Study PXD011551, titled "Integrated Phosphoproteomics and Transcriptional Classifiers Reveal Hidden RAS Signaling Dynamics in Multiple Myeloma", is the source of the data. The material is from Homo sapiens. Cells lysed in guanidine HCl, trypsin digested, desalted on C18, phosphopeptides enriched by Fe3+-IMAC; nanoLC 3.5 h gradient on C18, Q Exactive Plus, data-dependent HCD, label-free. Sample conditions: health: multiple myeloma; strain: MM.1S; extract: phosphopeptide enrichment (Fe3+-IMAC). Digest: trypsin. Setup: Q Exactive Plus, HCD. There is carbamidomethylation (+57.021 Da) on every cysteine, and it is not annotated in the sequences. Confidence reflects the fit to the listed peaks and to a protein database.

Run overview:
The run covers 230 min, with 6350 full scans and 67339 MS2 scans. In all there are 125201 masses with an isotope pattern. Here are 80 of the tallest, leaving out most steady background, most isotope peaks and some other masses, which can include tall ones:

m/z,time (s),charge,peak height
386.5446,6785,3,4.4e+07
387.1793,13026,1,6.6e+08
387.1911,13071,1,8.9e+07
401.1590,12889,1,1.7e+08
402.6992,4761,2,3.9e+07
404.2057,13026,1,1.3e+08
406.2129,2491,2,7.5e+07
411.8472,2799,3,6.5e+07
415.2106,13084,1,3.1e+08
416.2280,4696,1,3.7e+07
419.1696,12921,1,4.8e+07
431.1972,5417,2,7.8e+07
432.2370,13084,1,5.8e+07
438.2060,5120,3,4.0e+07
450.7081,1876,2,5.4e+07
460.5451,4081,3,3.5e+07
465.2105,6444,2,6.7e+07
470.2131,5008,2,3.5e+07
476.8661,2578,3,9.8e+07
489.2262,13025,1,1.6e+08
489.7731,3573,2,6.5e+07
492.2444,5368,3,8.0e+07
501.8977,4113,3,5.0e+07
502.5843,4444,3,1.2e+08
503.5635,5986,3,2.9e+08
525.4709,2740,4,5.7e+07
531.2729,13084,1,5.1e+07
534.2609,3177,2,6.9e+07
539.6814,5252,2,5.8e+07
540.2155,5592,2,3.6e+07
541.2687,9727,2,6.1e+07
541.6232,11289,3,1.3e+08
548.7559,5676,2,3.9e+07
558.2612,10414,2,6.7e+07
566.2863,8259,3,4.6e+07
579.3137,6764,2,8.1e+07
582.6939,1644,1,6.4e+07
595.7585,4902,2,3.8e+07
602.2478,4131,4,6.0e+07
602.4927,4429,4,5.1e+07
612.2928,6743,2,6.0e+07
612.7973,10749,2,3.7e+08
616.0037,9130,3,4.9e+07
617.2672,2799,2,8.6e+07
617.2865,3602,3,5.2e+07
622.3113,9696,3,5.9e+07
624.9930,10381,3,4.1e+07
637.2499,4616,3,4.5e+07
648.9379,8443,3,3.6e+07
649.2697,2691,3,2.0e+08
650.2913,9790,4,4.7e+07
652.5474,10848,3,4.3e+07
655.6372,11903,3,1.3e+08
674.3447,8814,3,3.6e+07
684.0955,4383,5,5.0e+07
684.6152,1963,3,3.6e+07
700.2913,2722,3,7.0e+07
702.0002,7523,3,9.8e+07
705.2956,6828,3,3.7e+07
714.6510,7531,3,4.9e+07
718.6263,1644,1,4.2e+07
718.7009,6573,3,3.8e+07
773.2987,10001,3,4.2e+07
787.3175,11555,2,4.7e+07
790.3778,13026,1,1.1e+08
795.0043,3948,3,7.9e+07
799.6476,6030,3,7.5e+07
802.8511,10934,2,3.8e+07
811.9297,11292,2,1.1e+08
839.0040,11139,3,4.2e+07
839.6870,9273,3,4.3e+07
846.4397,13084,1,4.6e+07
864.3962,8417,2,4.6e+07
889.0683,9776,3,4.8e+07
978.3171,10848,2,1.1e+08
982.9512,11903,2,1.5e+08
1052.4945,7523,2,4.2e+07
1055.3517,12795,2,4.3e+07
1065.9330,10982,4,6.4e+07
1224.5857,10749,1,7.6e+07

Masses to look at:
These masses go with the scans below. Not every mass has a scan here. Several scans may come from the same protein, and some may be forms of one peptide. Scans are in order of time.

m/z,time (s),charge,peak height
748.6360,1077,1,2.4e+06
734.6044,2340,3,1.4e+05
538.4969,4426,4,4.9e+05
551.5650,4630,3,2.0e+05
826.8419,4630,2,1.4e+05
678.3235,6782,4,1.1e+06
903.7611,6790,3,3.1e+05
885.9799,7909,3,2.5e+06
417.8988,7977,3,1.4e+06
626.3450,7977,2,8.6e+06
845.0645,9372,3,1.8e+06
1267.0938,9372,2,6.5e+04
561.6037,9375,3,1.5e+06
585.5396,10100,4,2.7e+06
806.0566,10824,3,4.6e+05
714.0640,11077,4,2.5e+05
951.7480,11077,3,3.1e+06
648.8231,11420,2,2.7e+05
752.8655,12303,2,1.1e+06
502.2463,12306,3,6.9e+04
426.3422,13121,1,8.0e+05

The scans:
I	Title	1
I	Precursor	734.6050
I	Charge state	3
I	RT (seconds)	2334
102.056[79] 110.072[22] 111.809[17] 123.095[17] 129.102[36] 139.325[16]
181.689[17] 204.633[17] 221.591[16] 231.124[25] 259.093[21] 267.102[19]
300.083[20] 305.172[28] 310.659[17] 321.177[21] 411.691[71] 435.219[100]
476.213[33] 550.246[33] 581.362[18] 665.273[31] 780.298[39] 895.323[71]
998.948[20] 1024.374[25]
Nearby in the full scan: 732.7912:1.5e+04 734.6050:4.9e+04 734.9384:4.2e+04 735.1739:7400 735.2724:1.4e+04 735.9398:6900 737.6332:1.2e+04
Explained peaks: imm(E) = 102.056, imm(H) = 110.072, y1-H2O = 129.102, internal EE = 259.093, b3-H2O = 305.172, b6-H3PO4++ = 310.659, y3 = 321.177, b8-H3PO4++ = 411.691, y5 = 435.219, b9-H3PO4++ = 476.213, y6 = 550.246, y7 = 665.273, y8 = 780.298, y9 = 895.323, y10 = 1024.374
Sequence: GKHS[+79.9663]LDSDEEEDDDDGGSSK (weak); GKHSLDS[+79.9663]DEEEDDDDGGSSK (weak)
Same sequence; the site is what is uncertain.

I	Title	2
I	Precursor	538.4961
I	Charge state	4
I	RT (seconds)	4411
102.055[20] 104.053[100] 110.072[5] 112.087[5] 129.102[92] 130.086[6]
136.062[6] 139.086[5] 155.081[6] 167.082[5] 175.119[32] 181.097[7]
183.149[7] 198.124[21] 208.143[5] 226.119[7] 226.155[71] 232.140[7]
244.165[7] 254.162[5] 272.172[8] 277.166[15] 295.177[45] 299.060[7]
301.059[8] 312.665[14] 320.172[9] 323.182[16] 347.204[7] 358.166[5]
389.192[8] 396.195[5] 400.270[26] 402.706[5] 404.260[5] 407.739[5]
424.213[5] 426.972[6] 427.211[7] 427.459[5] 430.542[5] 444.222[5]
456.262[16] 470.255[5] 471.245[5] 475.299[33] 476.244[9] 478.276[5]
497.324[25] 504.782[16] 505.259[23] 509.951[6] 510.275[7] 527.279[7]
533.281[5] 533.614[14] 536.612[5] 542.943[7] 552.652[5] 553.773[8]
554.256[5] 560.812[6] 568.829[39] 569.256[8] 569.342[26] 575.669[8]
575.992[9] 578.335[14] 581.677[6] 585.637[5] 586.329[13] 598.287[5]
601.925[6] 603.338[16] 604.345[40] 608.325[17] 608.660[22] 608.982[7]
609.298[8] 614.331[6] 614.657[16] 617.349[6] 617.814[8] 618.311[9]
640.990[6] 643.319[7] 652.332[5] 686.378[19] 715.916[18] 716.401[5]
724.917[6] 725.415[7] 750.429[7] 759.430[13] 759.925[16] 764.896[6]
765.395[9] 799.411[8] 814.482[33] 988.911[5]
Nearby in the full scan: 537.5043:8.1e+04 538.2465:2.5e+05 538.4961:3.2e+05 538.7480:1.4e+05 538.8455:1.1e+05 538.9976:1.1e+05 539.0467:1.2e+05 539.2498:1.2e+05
Explained peaks: no ion series assigned
Sequence: unassigned

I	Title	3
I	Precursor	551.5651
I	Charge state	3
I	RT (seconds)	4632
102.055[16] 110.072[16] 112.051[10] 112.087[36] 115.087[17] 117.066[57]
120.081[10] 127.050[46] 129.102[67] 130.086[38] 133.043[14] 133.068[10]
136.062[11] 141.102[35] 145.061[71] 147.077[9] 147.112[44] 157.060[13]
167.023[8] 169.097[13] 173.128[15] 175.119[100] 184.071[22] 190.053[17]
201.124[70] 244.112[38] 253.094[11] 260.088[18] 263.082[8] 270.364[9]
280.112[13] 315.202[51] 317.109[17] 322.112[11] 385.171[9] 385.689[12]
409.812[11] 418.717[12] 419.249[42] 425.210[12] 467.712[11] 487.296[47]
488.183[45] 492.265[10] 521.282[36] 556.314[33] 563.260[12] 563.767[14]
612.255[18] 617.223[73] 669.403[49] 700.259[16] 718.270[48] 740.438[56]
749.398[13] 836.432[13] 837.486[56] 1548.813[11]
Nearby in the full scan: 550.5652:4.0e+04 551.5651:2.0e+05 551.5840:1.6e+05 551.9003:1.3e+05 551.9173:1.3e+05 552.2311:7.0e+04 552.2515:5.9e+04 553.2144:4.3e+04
Explained peaks: imm(H) = 110.072, a2 = 117.066, b2-H2O = 127.050, y1-H2O = 129.102, y1-NH3 = 130.086, b2 = 145.061, y1 = 147.112, b3-H2O = 184.071, y2-NH3 = 201.124, internal SGD = 260.088, y3 = 315.202, b4 = 317.109, y8-H3PO4++ = 418.717, y5-H3PO4 = 521.282, y11-H3PO4++ = 563.260, y11-H3PO4++ M+1 = 563.767, y11++ = 612.255, b14++ = 718.270, y7-H3PO4 = 749.398, y8-H3PO4 = 836.432
Sequence: GSGDISSDSIDHS[+79.9663]PAK (very strong)

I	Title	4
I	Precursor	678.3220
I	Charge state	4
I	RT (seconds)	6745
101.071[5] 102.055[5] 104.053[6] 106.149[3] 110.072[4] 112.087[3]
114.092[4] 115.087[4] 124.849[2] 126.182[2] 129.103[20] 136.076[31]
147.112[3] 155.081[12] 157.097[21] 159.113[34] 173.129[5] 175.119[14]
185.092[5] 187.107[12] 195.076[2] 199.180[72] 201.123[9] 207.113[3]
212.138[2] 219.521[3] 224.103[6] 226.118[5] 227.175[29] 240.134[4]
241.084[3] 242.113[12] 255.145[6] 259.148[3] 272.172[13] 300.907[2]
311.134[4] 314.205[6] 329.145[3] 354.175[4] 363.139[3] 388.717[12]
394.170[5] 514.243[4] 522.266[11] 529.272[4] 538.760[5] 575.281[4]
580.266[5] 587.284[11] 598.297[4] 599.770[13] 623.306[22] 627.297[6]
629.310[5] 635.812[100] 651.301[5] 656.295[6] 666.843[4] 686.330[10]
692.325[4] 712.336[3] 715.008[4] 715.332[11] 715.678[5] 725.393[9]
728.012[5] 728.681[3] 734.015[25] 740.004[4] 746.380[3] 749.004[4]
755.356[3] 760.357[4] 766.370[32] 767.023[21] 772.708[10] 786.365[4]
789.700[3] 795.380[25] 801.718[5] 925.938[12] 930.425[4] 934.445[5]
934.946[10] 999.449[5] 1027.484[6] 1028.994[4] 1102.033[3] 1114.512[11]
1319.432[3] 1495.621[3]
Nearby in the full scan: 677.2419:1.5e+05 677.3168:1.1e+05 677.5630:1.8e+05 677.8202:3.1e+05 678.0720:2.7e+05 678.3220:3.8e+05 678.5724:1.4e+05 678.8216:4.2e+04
Explained peaks: imm(E) = 102.055, imm(R-NH3) = 112.087, imm(Y) = 136.076, y1 = 175.119, a2 = 199.180, internal SPG-H2O = 224.103, b2 = 227.175, internal SPG = 242.113, y2-NH3 = 255.145, y2 = 272.172, b3 = 314.205, internal SPGS = 329.145, y4 = 522.266, internal PSSTR = 529.272, y9++ = 538.760, y10++ = 587.284, y11-NH3++ = 627.297, y11++ = 635.812, y5 = 651.301, y17-H3PO4++ = 934.445, y17-H3PO4++ M+1 = 934.946
Sequence: IISPGSSTPSSTRS[+79.9663]PPPGRDESYPR via the M+2 peak (weak); IISPGSSTPS[+79.9663]STRSPPPGRDESYPR via the M+2 peak (very weak); IISPGSSTPSS[+79.9663]TRSPPPGRDESYPR via the M+2 peak (very weak); IIS[+79.9663]PGSSTPSSTRSPPPGRDESYPR via the M+2 peak (very weak)
Same sequence; the site is what is uncertain.

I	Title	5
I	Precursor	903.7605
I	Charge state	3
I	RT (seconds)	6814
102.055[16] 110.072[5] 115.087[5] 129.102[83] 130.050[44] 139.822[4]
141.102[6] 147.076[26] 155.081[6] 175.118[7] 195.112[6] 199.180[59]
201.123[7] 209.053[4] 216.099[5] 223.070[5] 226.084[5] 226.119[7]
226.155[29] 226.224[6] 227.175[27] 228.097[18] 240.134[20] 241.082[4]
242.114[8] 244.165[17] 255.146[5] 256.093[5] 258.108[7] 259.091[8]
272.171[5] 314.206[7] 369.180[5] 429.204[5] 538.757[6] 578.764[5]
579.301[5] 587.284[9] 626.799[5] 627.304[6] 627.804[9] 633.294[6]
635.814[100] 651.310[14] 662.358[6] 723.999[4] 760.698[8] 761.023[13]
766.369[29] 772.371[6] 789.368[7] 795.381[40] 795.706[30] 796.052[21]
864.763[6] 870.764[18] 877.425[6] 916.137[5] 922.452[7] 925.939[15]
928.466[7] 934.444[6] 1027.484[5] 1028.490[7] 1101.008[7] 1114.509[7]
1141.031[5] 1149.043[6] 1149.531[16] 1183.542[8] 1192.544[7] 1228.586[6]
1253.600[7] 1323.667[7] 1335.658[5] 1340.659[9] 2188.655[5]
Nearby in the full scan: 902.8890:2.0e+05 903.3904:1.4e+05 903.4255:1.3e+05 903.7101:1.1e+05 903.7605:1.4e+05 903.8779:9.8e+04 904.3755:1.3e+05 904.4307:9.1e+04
Explained peaks: imm(E) = 102.055, y1 = 175.118, a2 = 199.180, b2 = 227.175, internal SPG = 242.114, y2-NH3 = 255.146, y2 = 272.171, b3 = 314.206, y9++ = 538.757, y10-NH3++ = 578.764, y10++ = 587.284, y11-H2O++ = 626.799, y11-NH3++ = 627.304, y11-NH3++ M+1 = 627.804, y5-H2O = 633.294, y11++ = 635.814, y5 = 651.310, p-H3PO4+++ = 870.764, y7 = 922.452, y17-H3PO4++ = 934.444, y19-H3PO4++ = 1028.490, y22-H3PO4++ = 1149.043, y21++ = 1149.531, y23-H3PO4++ = 1192.544, y11-NH3 = 1253.600, b14-H3PO4 = 1340.659
Sequence: IISPGSSTPSSTRS[+79.9663]PPPGRDESYPR via the M+1 peak (moderate); IISPGSSTPSS[+79.9663]TRSPPPGRDESYPR via the M+1 peak (very weak); IISPGSSTPS[+79.9663]STRSPPPGRDESYPR via the M+1 peak (very weak)
Same sequence; the site is what is uncertain.

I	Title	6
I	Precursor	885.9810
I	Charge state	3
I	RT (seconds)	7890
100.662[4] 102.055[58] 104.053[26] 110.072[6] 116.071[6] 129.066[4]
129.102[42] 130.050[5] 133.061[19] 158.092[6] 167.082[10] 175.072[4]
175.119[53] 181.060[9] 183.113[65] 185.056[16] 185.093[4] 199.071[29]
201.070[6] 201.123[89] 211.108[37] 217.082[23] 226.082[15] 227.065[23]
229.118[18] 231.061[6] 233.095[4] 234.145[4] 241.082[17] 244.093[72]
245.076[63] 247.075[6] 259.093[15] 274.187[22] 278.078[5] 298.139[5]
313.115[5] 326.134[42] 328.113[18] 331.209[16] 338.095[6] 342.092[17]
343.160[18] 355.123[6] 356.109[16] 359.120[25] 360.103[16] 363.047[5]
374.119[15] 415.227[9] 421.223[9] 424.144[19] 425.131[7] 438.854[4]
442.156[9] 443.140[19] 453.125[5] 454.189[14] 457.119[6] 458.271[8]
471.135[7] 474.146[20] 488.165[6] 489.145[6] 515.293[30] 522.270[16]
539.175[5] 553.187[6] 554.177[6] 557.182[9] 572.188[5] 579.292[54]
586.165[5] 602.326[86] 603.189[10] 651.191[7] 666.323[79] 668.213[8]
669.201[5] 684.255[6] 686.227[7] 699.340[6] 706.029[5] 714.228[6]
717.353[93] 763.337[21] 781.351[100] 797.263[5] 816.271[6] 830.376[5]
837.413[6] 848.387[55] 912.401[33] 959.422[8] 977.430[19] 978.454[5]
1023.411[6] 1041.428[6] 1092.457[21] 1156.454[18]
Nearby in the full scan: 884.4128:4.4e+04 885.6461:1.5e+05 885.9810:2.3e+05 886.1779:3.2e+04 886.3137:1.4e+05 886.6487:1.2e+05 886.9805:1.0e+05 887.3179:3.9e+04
Explained peaks: no ion series assigned
Sequence: no peptide assigned

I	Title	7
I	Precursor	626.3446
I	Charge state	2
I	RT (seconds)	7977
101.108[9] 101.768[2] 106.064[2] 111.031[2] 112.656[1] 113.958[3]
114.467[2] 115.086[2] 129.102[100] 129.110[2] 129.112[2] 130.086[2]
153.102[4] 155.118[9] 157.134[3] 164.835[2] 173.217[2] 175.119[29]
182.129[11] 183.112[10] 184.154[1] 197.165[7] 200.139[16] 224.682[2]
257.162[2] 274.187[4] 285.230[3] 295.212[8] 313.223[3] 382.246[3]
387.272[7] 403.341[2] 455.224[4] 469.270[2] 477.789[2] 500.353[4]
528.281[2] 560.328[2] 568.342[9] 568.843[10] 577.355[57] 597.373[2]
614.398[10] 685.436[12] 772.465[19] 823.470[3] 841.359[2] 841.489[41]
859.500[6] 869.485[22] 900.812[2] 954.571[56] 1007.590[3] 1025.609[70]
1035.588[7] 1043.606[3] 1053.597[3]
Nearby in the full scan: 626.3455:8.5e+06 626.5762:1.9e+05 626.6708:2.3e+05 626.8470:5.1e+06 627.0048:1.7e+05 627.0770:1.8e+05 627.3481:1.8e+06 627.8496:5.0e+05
Explained peaks: a1 = 101.108, imm(R) = 129.112, y1 = 175.119, b2-H2O = 182.129, b2-NH3 = 183.112, b2 = 200.139, y2-NH3 = 257.162, y2 = 274.187, a3 = 285.230, b3-H2O = 295.212, b3 = 313.223, b4-H3PO4 = 382.246, y3 = 387.272, y9-H3PO4++ = 477.789, y4 = 500.353, p-H3PO4++ = 577.355, y5-NH3 = 597.373, y5 = 614.398, y6 = 685.436, y7 = 772.465, y8-H3PO4 = 841.489, y9-H3PO4 = 954.571, y10-H3PO4 = 1025.609
Sequence: KAIS[+79.9663]SANLLVR (very strong)

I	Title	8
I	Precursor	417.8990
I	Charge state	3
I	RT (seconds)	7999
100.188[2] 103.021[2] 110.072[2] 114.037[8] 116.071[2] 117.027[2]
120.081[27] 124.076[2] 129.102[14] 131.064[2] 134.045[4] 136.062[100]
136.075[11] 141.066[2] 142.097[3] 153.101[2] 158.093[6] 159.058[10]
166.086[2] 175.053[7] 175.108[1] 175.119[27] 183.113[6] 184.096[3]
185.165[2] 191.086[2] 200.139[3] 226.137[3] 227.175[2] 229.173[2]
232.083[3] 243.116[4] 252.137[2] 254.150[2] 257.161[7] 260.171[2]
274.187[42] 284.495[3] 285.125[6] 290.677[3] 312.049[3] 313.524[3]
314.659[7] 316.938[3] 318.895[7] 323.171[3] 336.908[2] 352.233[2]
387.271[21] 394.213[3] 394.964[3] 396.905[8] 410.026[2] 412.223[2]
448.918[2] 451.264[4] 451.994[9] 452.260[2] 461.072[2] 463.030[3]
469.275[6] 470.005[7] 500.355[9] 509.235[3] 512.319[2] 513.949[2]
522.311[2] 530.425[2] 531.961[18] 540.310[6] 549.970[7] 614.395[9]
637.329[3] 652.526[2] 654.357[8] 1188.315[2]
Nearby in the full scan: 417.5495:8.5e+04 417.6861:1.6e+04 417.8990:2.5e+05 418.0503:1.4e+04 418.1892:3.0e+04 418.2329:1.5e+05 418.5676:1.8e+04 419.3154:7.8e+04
The same neutral mass as scan 7, in a different charge state and at about the same time. The peaks in common include that scan's b2, y1, y2, y3, y4 and y5.
Explained peaks: y1-NH3 = 158.093, y1 = 175.119, b2-NH3 = 183.113, b2 = 200.139, y2-NH3 = 257.161, y2 = 274.187, y3 = 387.271, p-NH3+++ = 412.223, b5-H3PO4 = 469.275, y4 = 500.355, b6-H3PO4 = 540.310, y5 = 614.395, b7-H3PO4 = 654.357
Sequence: KAIS[+79.9663]SANLLVR (weak); KAISS[+79.9663]ANLLVR (weak)
Same sequence; the site is what is uncertain.

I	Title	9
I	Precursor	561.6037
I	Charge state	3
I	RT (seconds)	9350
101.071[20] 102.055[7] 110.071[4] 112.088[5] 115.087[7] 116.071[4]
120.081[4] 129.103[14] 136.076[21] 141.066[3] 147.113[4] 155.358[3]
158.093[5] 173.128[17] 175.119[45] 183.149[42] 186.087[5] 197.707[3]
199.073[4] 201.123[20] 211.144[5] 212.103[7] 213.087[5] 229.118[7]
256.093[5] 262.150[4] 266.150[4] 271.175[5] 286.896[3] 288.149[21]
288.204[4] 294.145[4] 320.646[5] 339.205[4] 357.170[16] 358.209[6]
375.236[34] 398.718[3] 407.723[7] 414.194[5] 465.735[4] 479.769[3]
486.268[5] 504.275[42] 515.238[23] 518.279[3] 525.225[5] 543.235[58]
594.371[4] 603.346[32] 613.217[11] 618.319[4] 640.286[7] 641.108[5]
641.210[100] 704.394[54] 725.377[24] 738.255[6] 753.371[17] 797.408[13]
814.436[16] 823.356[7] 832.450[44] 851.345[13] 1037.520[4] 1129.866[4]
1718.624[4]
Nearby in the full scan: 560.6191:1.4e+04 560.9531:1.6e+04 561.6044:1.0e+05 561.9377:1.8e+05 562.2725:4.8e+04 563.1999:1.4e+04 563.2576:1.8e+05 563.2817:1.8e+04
Explained peaks: imm(Q) = 101.071, imm(E) = 102.055, imm(R-NH3) = 112.088, y1-NH3 = 158.093, internal TV-CO = 173.128, y1 = 175.119, internal PI-CO = 183.149, internal TV = 201.123, internal PI = 211.144, internal VE = 229.118, y2-NH3 = 271.175, b2 = 288.149, y2 = 288.204, b6-H3PO4++ = 320.646, internal PIQ = 339.205, b3-H3PO4 = 357.170, y3-NH3 = 358.209, y3 = 375.236, y7-H2O++ = 407.723, b4-H3PO4 = 414.194, y4-H2O = 486.268, y4 = 504.275, b5-H3PO4 = 543.235, y5 = 603.346, a5 = 613.217, b6-H3PO4 = 640.286, b5 = 641.210, y6 = 704.394, b6 = 738.255, b7-H3PO4 = 753.371, y7-H2O = 814.436, a7 = 823.356, y7 = 832.450, b7 = 851.345
Sequence: RMS[+79.9663]GEPIQTVESIR (very strong)

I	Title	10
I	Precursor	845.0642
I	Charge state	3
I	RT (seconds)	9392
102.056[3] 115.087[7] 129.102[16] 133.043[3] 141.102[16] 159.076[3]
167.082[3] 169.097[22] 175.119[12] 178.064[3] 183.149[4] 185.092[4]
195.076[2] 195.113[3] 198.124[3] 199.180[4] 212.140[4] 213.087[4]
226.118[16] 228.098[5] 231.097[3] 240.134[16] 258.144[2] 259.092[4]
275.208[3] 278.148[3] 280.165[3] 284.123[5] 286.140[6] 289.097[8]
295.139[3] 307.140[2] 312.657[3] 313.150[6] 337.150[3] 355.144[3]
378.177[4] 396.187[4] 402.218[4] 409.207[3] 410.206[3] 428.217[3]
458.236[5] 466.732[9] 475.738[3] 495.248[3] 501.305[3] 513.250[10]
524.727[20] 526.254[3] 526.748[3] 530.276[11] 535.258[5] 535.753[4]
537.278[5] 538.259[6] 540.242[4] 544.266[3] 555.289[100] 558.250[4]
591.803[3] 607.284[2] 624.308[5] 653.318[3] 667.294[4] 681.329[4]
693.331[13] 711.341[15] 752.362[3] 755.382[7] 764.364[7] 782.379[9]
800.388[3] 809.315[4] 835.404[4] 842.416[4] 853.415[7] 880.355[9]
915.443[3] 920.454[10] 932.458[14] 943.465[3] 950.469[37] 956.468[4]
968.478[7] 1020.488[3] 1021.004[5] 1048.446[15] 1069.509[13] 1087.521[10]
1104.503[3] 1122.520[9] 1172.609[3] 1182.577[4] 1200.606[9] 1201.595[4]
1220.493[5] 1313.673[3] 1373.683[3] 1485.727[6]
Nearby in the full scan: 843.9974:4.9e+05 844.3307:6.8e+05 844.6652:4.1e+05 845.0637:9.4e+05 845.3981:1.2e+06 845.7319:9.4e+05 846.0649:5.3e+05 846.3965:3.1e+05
Explained peaks: imm(E) = 102.056, imm(C(cam)) = 133.043, internal PA-CO = 141.102, internal TG = 159.076, internal PA = 169.097, y1 = 175.119, internal DP-CO = 185.092, internal PP = 195.113, internal QP-CO = 198.124, internal DP = 213.087, internal QP = 226.118, internal PAA = 240.134, internal GSL = 258.144, y5++ = 278.148, internal DPA = 284.123, internal LGD = 286.140, internal CQ = 289.097, internal PQS-H2O = 295.139, y6-H3PO4++ = 312.657, internal PQS = 313.150, b3 = 402.218, y4 = 458.236, y10-H3PO4++ = 475.738, b4-NH3 = 513.250, y10++ = 524.727, b4 = 530.276, b10-H2O++ = 535.258, b10-NH3++ = 535.753, y5-H2O = 537.278, y5-NH3 = 538.259, b10++ = 544.266, y5 = 555.289, internal PQSTGS = 558.250, b11-H2O++ = 591.803, y6-H3PO4 = 624.308, y13++ = 667.294, y7-H3PO4 = 711.341, b6 = 755.382, y8-H3PO4 = 782.379, y7 = 809.315, b7 = 842.416, y9-H3PO4 = 853.415, y8 = 880.355, b8 = 943.465, y10-H3PO4 = 950.469, y10 = 1048.446, b10-H2O = 1069.509, b10 = 1087.521, y12-H3PO4 = 1122.520, a11 = 1172.609, b11 = 1200.606, y12 = 1220.493, b14 = 1485.727
Sequence: KLCQPQSTGSLLGDPAASS[+79.9663]PPGER (very strong)

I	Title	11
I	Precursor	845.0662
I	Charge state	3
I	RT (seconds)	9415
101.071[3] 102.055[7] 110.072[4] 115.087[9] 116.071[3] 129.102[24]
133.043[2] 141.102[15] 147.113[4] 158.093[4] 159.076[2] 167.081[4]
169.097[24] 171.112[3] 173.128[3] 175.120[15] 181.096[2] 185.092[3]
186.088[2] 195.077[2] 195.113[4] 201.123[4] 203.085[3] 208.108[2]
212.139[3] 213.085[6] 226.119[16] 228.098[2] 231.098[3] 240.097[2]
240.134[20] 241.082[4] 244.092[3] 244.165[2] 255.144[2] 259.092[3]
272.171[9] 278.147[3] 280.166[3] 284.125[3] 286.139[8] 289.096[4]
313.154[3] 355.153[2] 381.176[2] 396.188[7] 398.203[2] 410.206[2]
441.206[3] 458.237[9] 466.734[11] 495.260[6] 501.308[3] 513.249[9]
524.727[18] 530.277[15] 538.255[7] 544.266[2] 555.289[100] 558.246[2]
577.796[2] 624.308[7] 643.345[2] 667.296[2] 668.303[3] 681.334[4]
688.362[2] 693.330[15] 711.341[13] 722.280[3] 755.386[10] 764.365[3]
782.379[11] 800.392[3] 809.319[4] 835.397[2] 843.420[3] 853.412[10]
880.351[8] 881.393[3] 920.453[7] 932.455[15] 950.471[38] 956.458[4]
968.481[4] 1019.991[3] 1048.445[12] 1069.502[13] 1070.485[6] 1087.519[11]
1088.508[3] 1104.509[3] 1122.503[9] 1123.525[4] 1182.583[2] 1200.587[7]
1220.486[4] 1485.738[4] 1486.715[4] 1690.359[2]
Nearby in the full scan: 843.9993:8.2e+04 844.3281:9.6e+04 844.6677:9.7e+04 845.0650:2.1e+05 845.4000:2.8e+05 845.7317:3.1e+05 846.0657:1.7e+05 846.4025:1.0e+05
The same precursor as scan 10 and at about the same time. The peaks in common include that scan's y5, y5++, y7, y8, y10, y10++, y12 and y13++.
Explained peaks: imm(Q) = 101.071, imm(E) = 102.055, imm(C(cam)) = 133.043, internal PA-CO = 141.102, y1-NH3 = 158.093, internal TG = 159.076, internal PA = 169.097, internal LG = 171.112, internal SL-CO = 173.128, y1 = 175.120, y3++ = 181.096, internal DP-CO = 185.092, internal PP = 195.113, internal SL = 201.123, internal DP = 213.085, internal QP = 226.119, internal PAA = 240.134, y5++ = 278.147, internal DPA = 284.125, internal LGD = 286.139, internal CQ = 289.096, internal PPGE = 381.176, y4-NH3 = 441.206, y4 = 458.237, b4-NH3 = 513.249, y10++ = 524.727, b4 = 530.277, y5-NH3 = 538.255, b10++ = 544.266, y5 = 555.289, y6-H3PO4 = 624.308, y13++ = 667.296, y7-H3PO4 = 711.341, y6 = 722.280, b6 = 755.386, y8-H3PO4 = 782.379, y7 = 809.319, y9-H3PO4 = 853.412, y8 = 880.351, y18-NH3++ = 881.393, y10-H3PO4 = 950.471, y10 = 1048.445, b10-H2O = 1069.502, b10-NH3 = 1070.485, b10 = 1087.519, y12-H3PO4 = 1122.503, b11-H2O = 1182.583, b11 = 1200.587, y12 = 1220.486, b14 = 1485.738
Sequence: KLCQPQSTGSLLGDPAASS[+79.9663]PPGER (very strong)

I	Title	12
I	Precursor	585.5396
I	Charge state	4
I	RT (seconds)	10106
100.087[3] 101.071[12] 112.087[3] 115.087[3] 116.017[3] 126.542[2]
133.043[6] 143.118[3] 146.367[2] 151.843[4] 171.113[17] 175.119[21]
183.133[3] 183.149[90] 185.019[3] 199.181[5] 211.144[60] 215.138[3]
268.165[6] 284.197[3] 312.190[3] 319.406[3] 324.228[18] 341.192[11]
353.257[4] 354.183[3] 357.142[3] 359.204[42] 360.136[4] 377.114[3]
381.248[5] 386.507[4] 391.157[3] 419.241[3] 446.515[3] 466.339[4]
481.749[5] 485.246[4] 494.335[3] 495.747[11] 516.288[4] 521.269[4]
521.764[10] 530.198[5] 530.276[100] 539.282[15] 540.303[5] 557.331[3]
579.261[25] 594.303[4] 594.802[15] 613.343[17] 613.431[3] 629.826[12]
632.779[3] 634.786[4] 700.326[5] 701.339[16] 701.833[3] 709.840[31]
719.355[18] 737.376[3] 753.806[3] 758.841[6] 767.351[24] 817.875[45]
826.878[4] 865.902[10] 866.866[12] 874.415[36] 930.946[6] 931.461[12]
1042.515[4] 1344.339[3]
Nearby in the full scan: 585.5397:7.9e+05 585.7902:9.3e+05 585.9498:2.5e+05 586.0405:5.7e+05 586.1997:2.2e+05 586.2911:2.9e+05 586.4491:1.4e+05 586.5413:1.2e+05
Explained peaks: imm(Q) = 101.071, imm(R-NH3) = 112.087, imm(C(cam)) = 133.043, a2 = 143.118, b2 = 171.113, y1 = 175.119, internal LP-CO = 183.149, internal LP = 211.144, internal LT = 215.138, internal GLP = 268.165, b3 = 284.197, internal LPL = 324.228, y3-H2O = 341.192, a4 = 353.257, y3 = 359.204, internal CAQ = 360.136, internal TDC = 377.114, b4 = 381.248, y10+++ = 386.507, a5 = 466.339, y9-H3PO4++ = 481.749, y5-H3PO4 = 485.246, b5 = 494.335, y10-H3PO4++ = 530.276, internal PLLTD = 540.303, y10++ = 579.261, y11-H3PO4++ = 594.303, y12-H3PO4++ = 629.826, y11-NH3++ = 634.786, y13-H3PO4++ = 709.840, y7-H3PO4 = 719.355, y13++ = 758.841, y14-H3PO4++ = 767.351, y15-H3PO4++ = 817.875, y15++ = 866.866, y16-H3PO4++ = 874.415, y17-H3PO4++ = 930.946
Sequence: LGLPLLTDCAQPSRPHGS[+79.9663]PSR (strong); LGLPLLTDCAQPS[+79.9663]RPHGSPSR (very weak)
Same sequence; the site is what is uncertain.

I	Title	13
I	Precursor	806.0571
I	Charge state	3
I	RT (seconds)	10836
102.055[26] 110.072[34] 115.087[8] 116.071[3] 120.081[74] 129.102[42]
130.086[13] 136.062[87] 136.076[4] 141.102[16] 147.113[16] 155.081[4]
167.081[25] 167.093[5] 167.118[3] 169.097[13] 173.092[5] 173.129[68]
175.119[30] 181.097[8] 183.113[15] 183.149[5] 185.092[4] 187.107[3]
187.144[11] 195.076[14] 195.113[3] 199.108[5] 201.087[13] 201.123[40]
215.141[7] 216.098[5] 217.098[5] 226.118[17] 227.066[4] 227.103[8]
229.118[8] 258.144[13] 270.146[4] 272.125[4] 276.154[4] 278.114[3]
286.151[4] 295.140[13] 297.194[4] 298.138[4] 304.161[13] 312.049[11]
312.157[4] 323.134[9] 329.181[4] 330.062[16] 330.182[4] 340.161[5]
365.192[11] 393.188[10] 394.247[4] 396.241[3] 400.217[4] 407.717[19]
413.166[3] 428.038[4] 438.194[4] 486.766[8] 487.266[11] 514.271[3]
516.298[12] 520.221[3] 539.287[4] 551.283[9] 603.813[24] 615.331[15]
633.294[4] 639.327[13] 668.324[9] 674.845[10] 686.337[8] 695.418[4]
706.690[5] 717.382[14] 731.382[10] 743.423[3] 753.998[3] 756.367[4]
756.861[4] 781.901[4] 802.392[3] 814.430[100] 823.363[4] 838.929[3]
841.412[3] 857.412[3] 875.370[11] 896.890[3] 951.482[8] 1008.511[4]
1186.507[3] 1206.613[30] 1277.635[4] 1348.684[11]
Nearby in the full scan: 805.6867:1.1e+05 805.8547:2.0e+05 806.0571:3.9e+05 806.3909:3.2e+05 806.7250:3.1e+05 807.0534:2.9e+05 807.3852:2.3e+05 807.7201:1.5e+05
Explained peaks: imm(E) = 102.055, imm(H) = 110.072, imm(F) = 120.081, y1-H2O = 129.102, y1-NH3 = 130.086, internal AP-CO = 141.102, y1 = 147.113, internal PP-CO = 167.118, internal AP = 169.097, a2 = 173.129, internal PT-H2O = 181.097, b2-H2O = 183.113, internal TL-CO = 187.144, internal PP = 195.113, internal PT = 199.108, b2 = 201.123, internal TL = 215.141, internal NT = 216.098, internal PQ = 226.118, internal VE = 229.118, y2-H2O = 258.144, internal APT = 270.146, y2 = 276.154, internal NTL = 329.181, b3-H2O = 330.182, internal PQN = 340.161, internal PTGH = 393.188, internal NTLA = 400.217, y8++ = 407.717, b5-H3PO4 = 514.271, y12++ = 603.813, y13++ = 639.327, y14++ = 674.845, y7 = 717.382, y15++ = 731.382, b7-H3PO4 = 756.367, y16++ = 781.901, y8 = 814.430, y17++ = 838.929, b8-H3PO4 = 857.412, y9 = 951.482, y10 = 1008.511, y12 = 1206.613, y13 = 1277.635, y14 = 1348.684
Sequence: SLFS[+79.9663]PQNTLAAPTGHPPTSGVEK (strong)

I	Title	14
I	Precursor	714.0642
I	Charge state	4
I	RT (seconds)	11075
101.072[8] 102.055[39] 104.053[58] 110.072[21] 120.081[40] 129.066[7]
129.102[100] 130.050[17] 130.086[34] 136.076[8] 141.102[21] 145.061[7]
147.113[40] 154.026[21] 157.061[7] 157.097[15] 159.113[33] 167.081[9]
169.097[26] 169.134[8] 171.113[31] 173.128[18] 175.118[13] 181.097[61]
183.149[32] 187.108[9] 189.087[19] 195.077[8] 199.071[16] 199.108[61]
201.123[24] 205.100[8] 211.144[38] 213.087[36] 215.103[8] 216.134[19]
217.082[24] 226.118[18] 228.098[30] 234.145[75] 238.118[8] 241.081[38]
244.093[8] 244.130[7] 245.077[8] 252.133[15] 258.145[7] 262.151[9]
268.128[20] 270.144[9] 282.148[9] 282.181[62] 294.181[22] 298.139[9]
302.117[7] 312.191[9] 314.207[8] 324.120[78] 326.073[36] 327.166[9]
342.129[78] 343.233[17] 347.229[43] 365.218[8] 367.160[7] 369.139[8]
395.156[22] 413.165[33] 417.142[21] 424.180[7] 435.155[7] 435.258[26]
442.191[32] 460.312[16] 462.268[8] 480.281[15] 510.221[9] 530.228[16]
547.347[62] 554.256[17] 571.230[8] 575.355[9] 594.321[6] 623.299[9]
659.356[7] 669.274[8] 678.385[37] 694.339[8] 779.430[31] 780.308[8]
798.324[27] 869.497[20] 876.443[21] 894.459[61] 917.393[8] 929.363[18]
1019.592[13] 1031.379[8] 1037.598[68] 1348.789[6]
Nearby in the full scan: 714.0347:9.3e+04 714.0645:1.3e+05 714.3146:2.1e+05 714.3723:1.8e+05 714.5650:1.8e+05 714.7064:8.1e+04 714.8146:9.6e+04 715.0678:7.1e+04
Explained peaks: imm(Q) = 101.072, imm(E) = 102.055, imm(M) = 104.053, y1-H2O = 129.102, y1-NH3 = 130.086, b2 = 145.061, y1 = 147.113, y2-H2O = 216.134, b3-H3PO4 = 228.098, y2 = 234.145, internal SLL = 314.207, b3 = 326.073, internal PTQ = 327.166, y3 = 347.229, internal DTMS = 435.155, internal PTQD = 442.191, y4 = 460.312, y5 = 547.347, b6-H3PO4 = 554.256, y6 = 678.385, y7 = 779.430, b8-H3PO4 = 798.324, y8-H2O = 876.443, y8 = 894.459, b9-H3PO4 = 929.363
Sequence: SGT[+79.9663]PTQDEMMDKPTSSSVDTMSLLSK (strong); S[+79.9663]GTPTQDEMMDKPTSSSVDTMSLLSK (very weak)
Same sequence; the site is what is uncertain.

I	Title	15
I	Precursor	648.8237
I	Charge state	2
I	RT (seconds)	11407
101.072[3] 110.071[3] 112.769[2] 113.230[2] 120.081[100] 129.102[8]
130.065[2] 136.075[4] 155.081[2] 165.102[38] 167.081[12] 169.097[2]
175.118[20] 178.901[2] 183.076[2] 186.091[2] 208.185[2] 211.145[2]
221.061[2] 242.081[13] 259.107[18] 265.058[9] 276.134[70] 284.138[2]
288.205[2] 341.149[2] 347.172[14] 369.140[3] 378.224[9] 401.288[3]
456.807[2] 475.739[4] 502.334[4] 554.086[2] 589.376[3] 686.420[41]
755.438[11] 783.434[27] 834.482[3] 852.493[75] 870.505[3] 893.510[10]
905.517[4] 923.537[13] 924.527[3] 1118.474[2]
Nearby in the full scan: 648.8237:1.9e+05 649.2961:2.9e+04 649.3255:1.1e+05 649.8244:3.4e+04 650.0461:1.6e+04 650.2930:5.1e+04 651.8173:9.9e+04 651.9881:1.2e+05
Explained peaks: imm(Q) = 101.072, imm(F) = 120.081, internal AP = 169.097, y1 = 175.118, b2-NH3 = 259.107, internal PS[+79.9663] = 265.058, b2 = 276.134, y2 = 288.205, b3 = 347.172, y7-H3PO4++ = 378.224, y3 = 401.288, y8++ = 475.739, y4 = 502.334, y6 = 686.420, y7-H3PO4 = 755.438, y8-H3PO4 = 852.493, y9-H3PO4 = 923.537
Sequence: FQAPS[+79.9663]PSTLLR (very strong)

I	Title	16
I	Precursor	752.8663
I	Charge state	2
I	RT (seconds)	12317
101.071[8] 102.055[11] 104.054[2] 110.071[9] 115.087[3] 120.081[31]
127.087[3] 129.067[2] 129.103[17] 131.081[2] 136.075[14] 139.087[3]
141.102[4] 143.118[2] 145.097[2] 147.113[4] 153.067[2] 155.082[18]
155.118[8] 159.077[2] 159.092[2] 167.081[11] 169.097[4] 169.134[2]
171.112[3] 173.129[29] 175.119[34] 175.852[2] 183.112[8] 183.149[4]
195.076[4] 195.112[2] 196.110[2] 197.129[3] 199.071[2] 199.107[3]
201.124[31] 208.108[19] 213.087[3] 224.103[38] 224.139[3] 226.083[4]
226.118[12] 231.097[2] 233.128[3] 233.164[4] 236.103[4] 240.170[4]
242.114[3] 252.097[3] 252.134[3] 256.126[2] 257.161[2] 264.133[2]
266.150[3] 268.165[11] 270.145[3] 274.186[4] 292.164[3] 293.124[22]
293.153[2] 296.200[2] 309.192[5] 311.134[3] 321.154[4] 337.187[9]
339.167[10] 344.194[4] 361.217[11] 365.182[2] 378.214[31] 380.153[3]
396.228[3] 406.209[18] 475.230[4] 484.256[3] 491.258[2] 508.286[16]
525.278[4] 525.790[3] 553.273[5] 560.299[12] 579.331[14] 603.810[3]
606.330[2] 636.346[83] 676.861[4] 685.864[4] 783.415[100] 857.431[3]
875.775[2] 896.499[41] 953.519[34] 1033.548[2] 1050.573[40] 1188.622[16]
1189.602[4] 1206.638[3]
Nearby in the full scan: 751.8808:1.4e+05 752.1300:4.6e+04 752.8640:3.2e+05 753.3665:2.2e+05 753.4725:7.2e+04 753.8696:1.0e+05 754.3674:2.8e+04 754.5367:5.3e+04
Explained peaks: internal GA-CO = 101.071, imm(F) = 120.081, internal PG-CO = 127.087, internal GA = 129.067, internal GL-CO = 143.118, internal PG = 155.082, internal GL = 171.112, a2 = 173.129, y1 = 175.119, b2-H2O = 183.112, b2 = 201.124, y2-NH3 = 257.161, internal PGL = 268.165, b3-H2O = 270.145, y2 = 274.186, y3-NH3 = 344.194, y3 = 361.217, y4-NH3 = 491.258, y4 = 508.286, y10++ = 525.790, y11-H3PO4++ = 560.299, y6 = 636.346, y7 = 783.415, y8 = 896.499, y9 = 953.519, y10-NH3 = 1033.548, y10 = 1050.573
Sequence: LSSS[+79.9663]PGLFGAFSVR (strong)

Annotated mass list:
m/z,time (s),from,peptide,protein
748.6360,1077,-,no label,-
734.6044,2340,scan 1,GKHS[+79.9663]LDSDEEEDDDDGGSSK (site uncertain),CD2BP2
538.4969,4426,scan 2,no label,-
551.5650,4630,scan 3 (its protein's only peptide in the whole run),GSGDISSDSIDHS[+79.9663]PAK,SUV39H2 (rests on one peptide)
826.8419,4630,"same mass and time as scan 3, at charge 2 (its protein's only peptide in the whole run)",GSGDISSDSIDHS[+79.9663]PAK,SUV39H2 (rests on one peptide)
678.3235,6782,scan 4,IISPGSSTPSSTRS[+79.9663]PPPGRDESYPR via the M+2 peak (uncertain),"RPRD2, if the peptide is right"
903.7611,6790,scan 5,IISPGSSTPSSTRS[+79.9663]PPPGRDESYPR via the M+1 peak (site uncertain),RPRD2
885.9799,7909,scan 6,no label,-
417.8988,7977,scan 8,KAIS[+79.9663]SANLLVR (site uncertain),EML3
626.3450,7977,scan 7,KAIS[+79.9663]SANLLVR,EML3
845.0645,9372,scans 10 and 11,KLCQPQSTGSLLGDPAASS[+79.9663]PPGER,ELL
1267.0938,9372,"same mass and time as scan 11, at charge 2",KLCQPQSTGSLLGDPAASS[+79.9663]PPGER,ELL
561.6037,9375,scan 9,RMS[+79.9663]GEPIQTVESIR,RPRD2
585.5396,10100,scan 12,LGLPLLTDCAQPSRPHGS[+79.9663]PSR (site uncertain),ELL
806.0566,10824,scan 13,SLFS[+79.9663]PQNTLAAPTGHPPTSGVEK,RPRD2
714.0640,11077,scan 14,SGT[+79.9663]PTQDEMMDKPTSSSVDTMSLLSK (site uncertain),RPRD2
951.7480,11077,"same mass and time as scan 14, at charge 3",SGT[+79.9663]PTQDEMMDKPTSSSVDTMSLLSK (site uncertain),RPRD2
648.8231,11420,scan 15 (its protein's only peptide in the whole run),FQAPS[+79.9663]PSTLLR,INTS5 (rests on one peptide)
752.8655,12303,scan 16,LSSS[+79.9663]PGLFGAFSVR,RPRD2
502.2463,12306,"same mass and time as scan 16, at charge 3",LSSS[+79.9663]PGLFGAFSVR,RPRD2
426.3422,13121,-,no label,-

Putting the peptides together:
- Scans 5, 9, 13, 14 and 16: 5 peptides of Regulation of nuclear pre-mRNA domain-containing protein 2 (RPRD2, Q5VT52). These scans cover residues 730-780, 906-919, 973-995 and 1097-1110 of its 1461 residues. Scan 4 may belong here too.
- Scans 10, 11 and 12: 2 peptides of RNA polymerase II elongation factor ELL (ELL, P55199). These scans cover residues 291-314 and 425-445 of its 621 residues.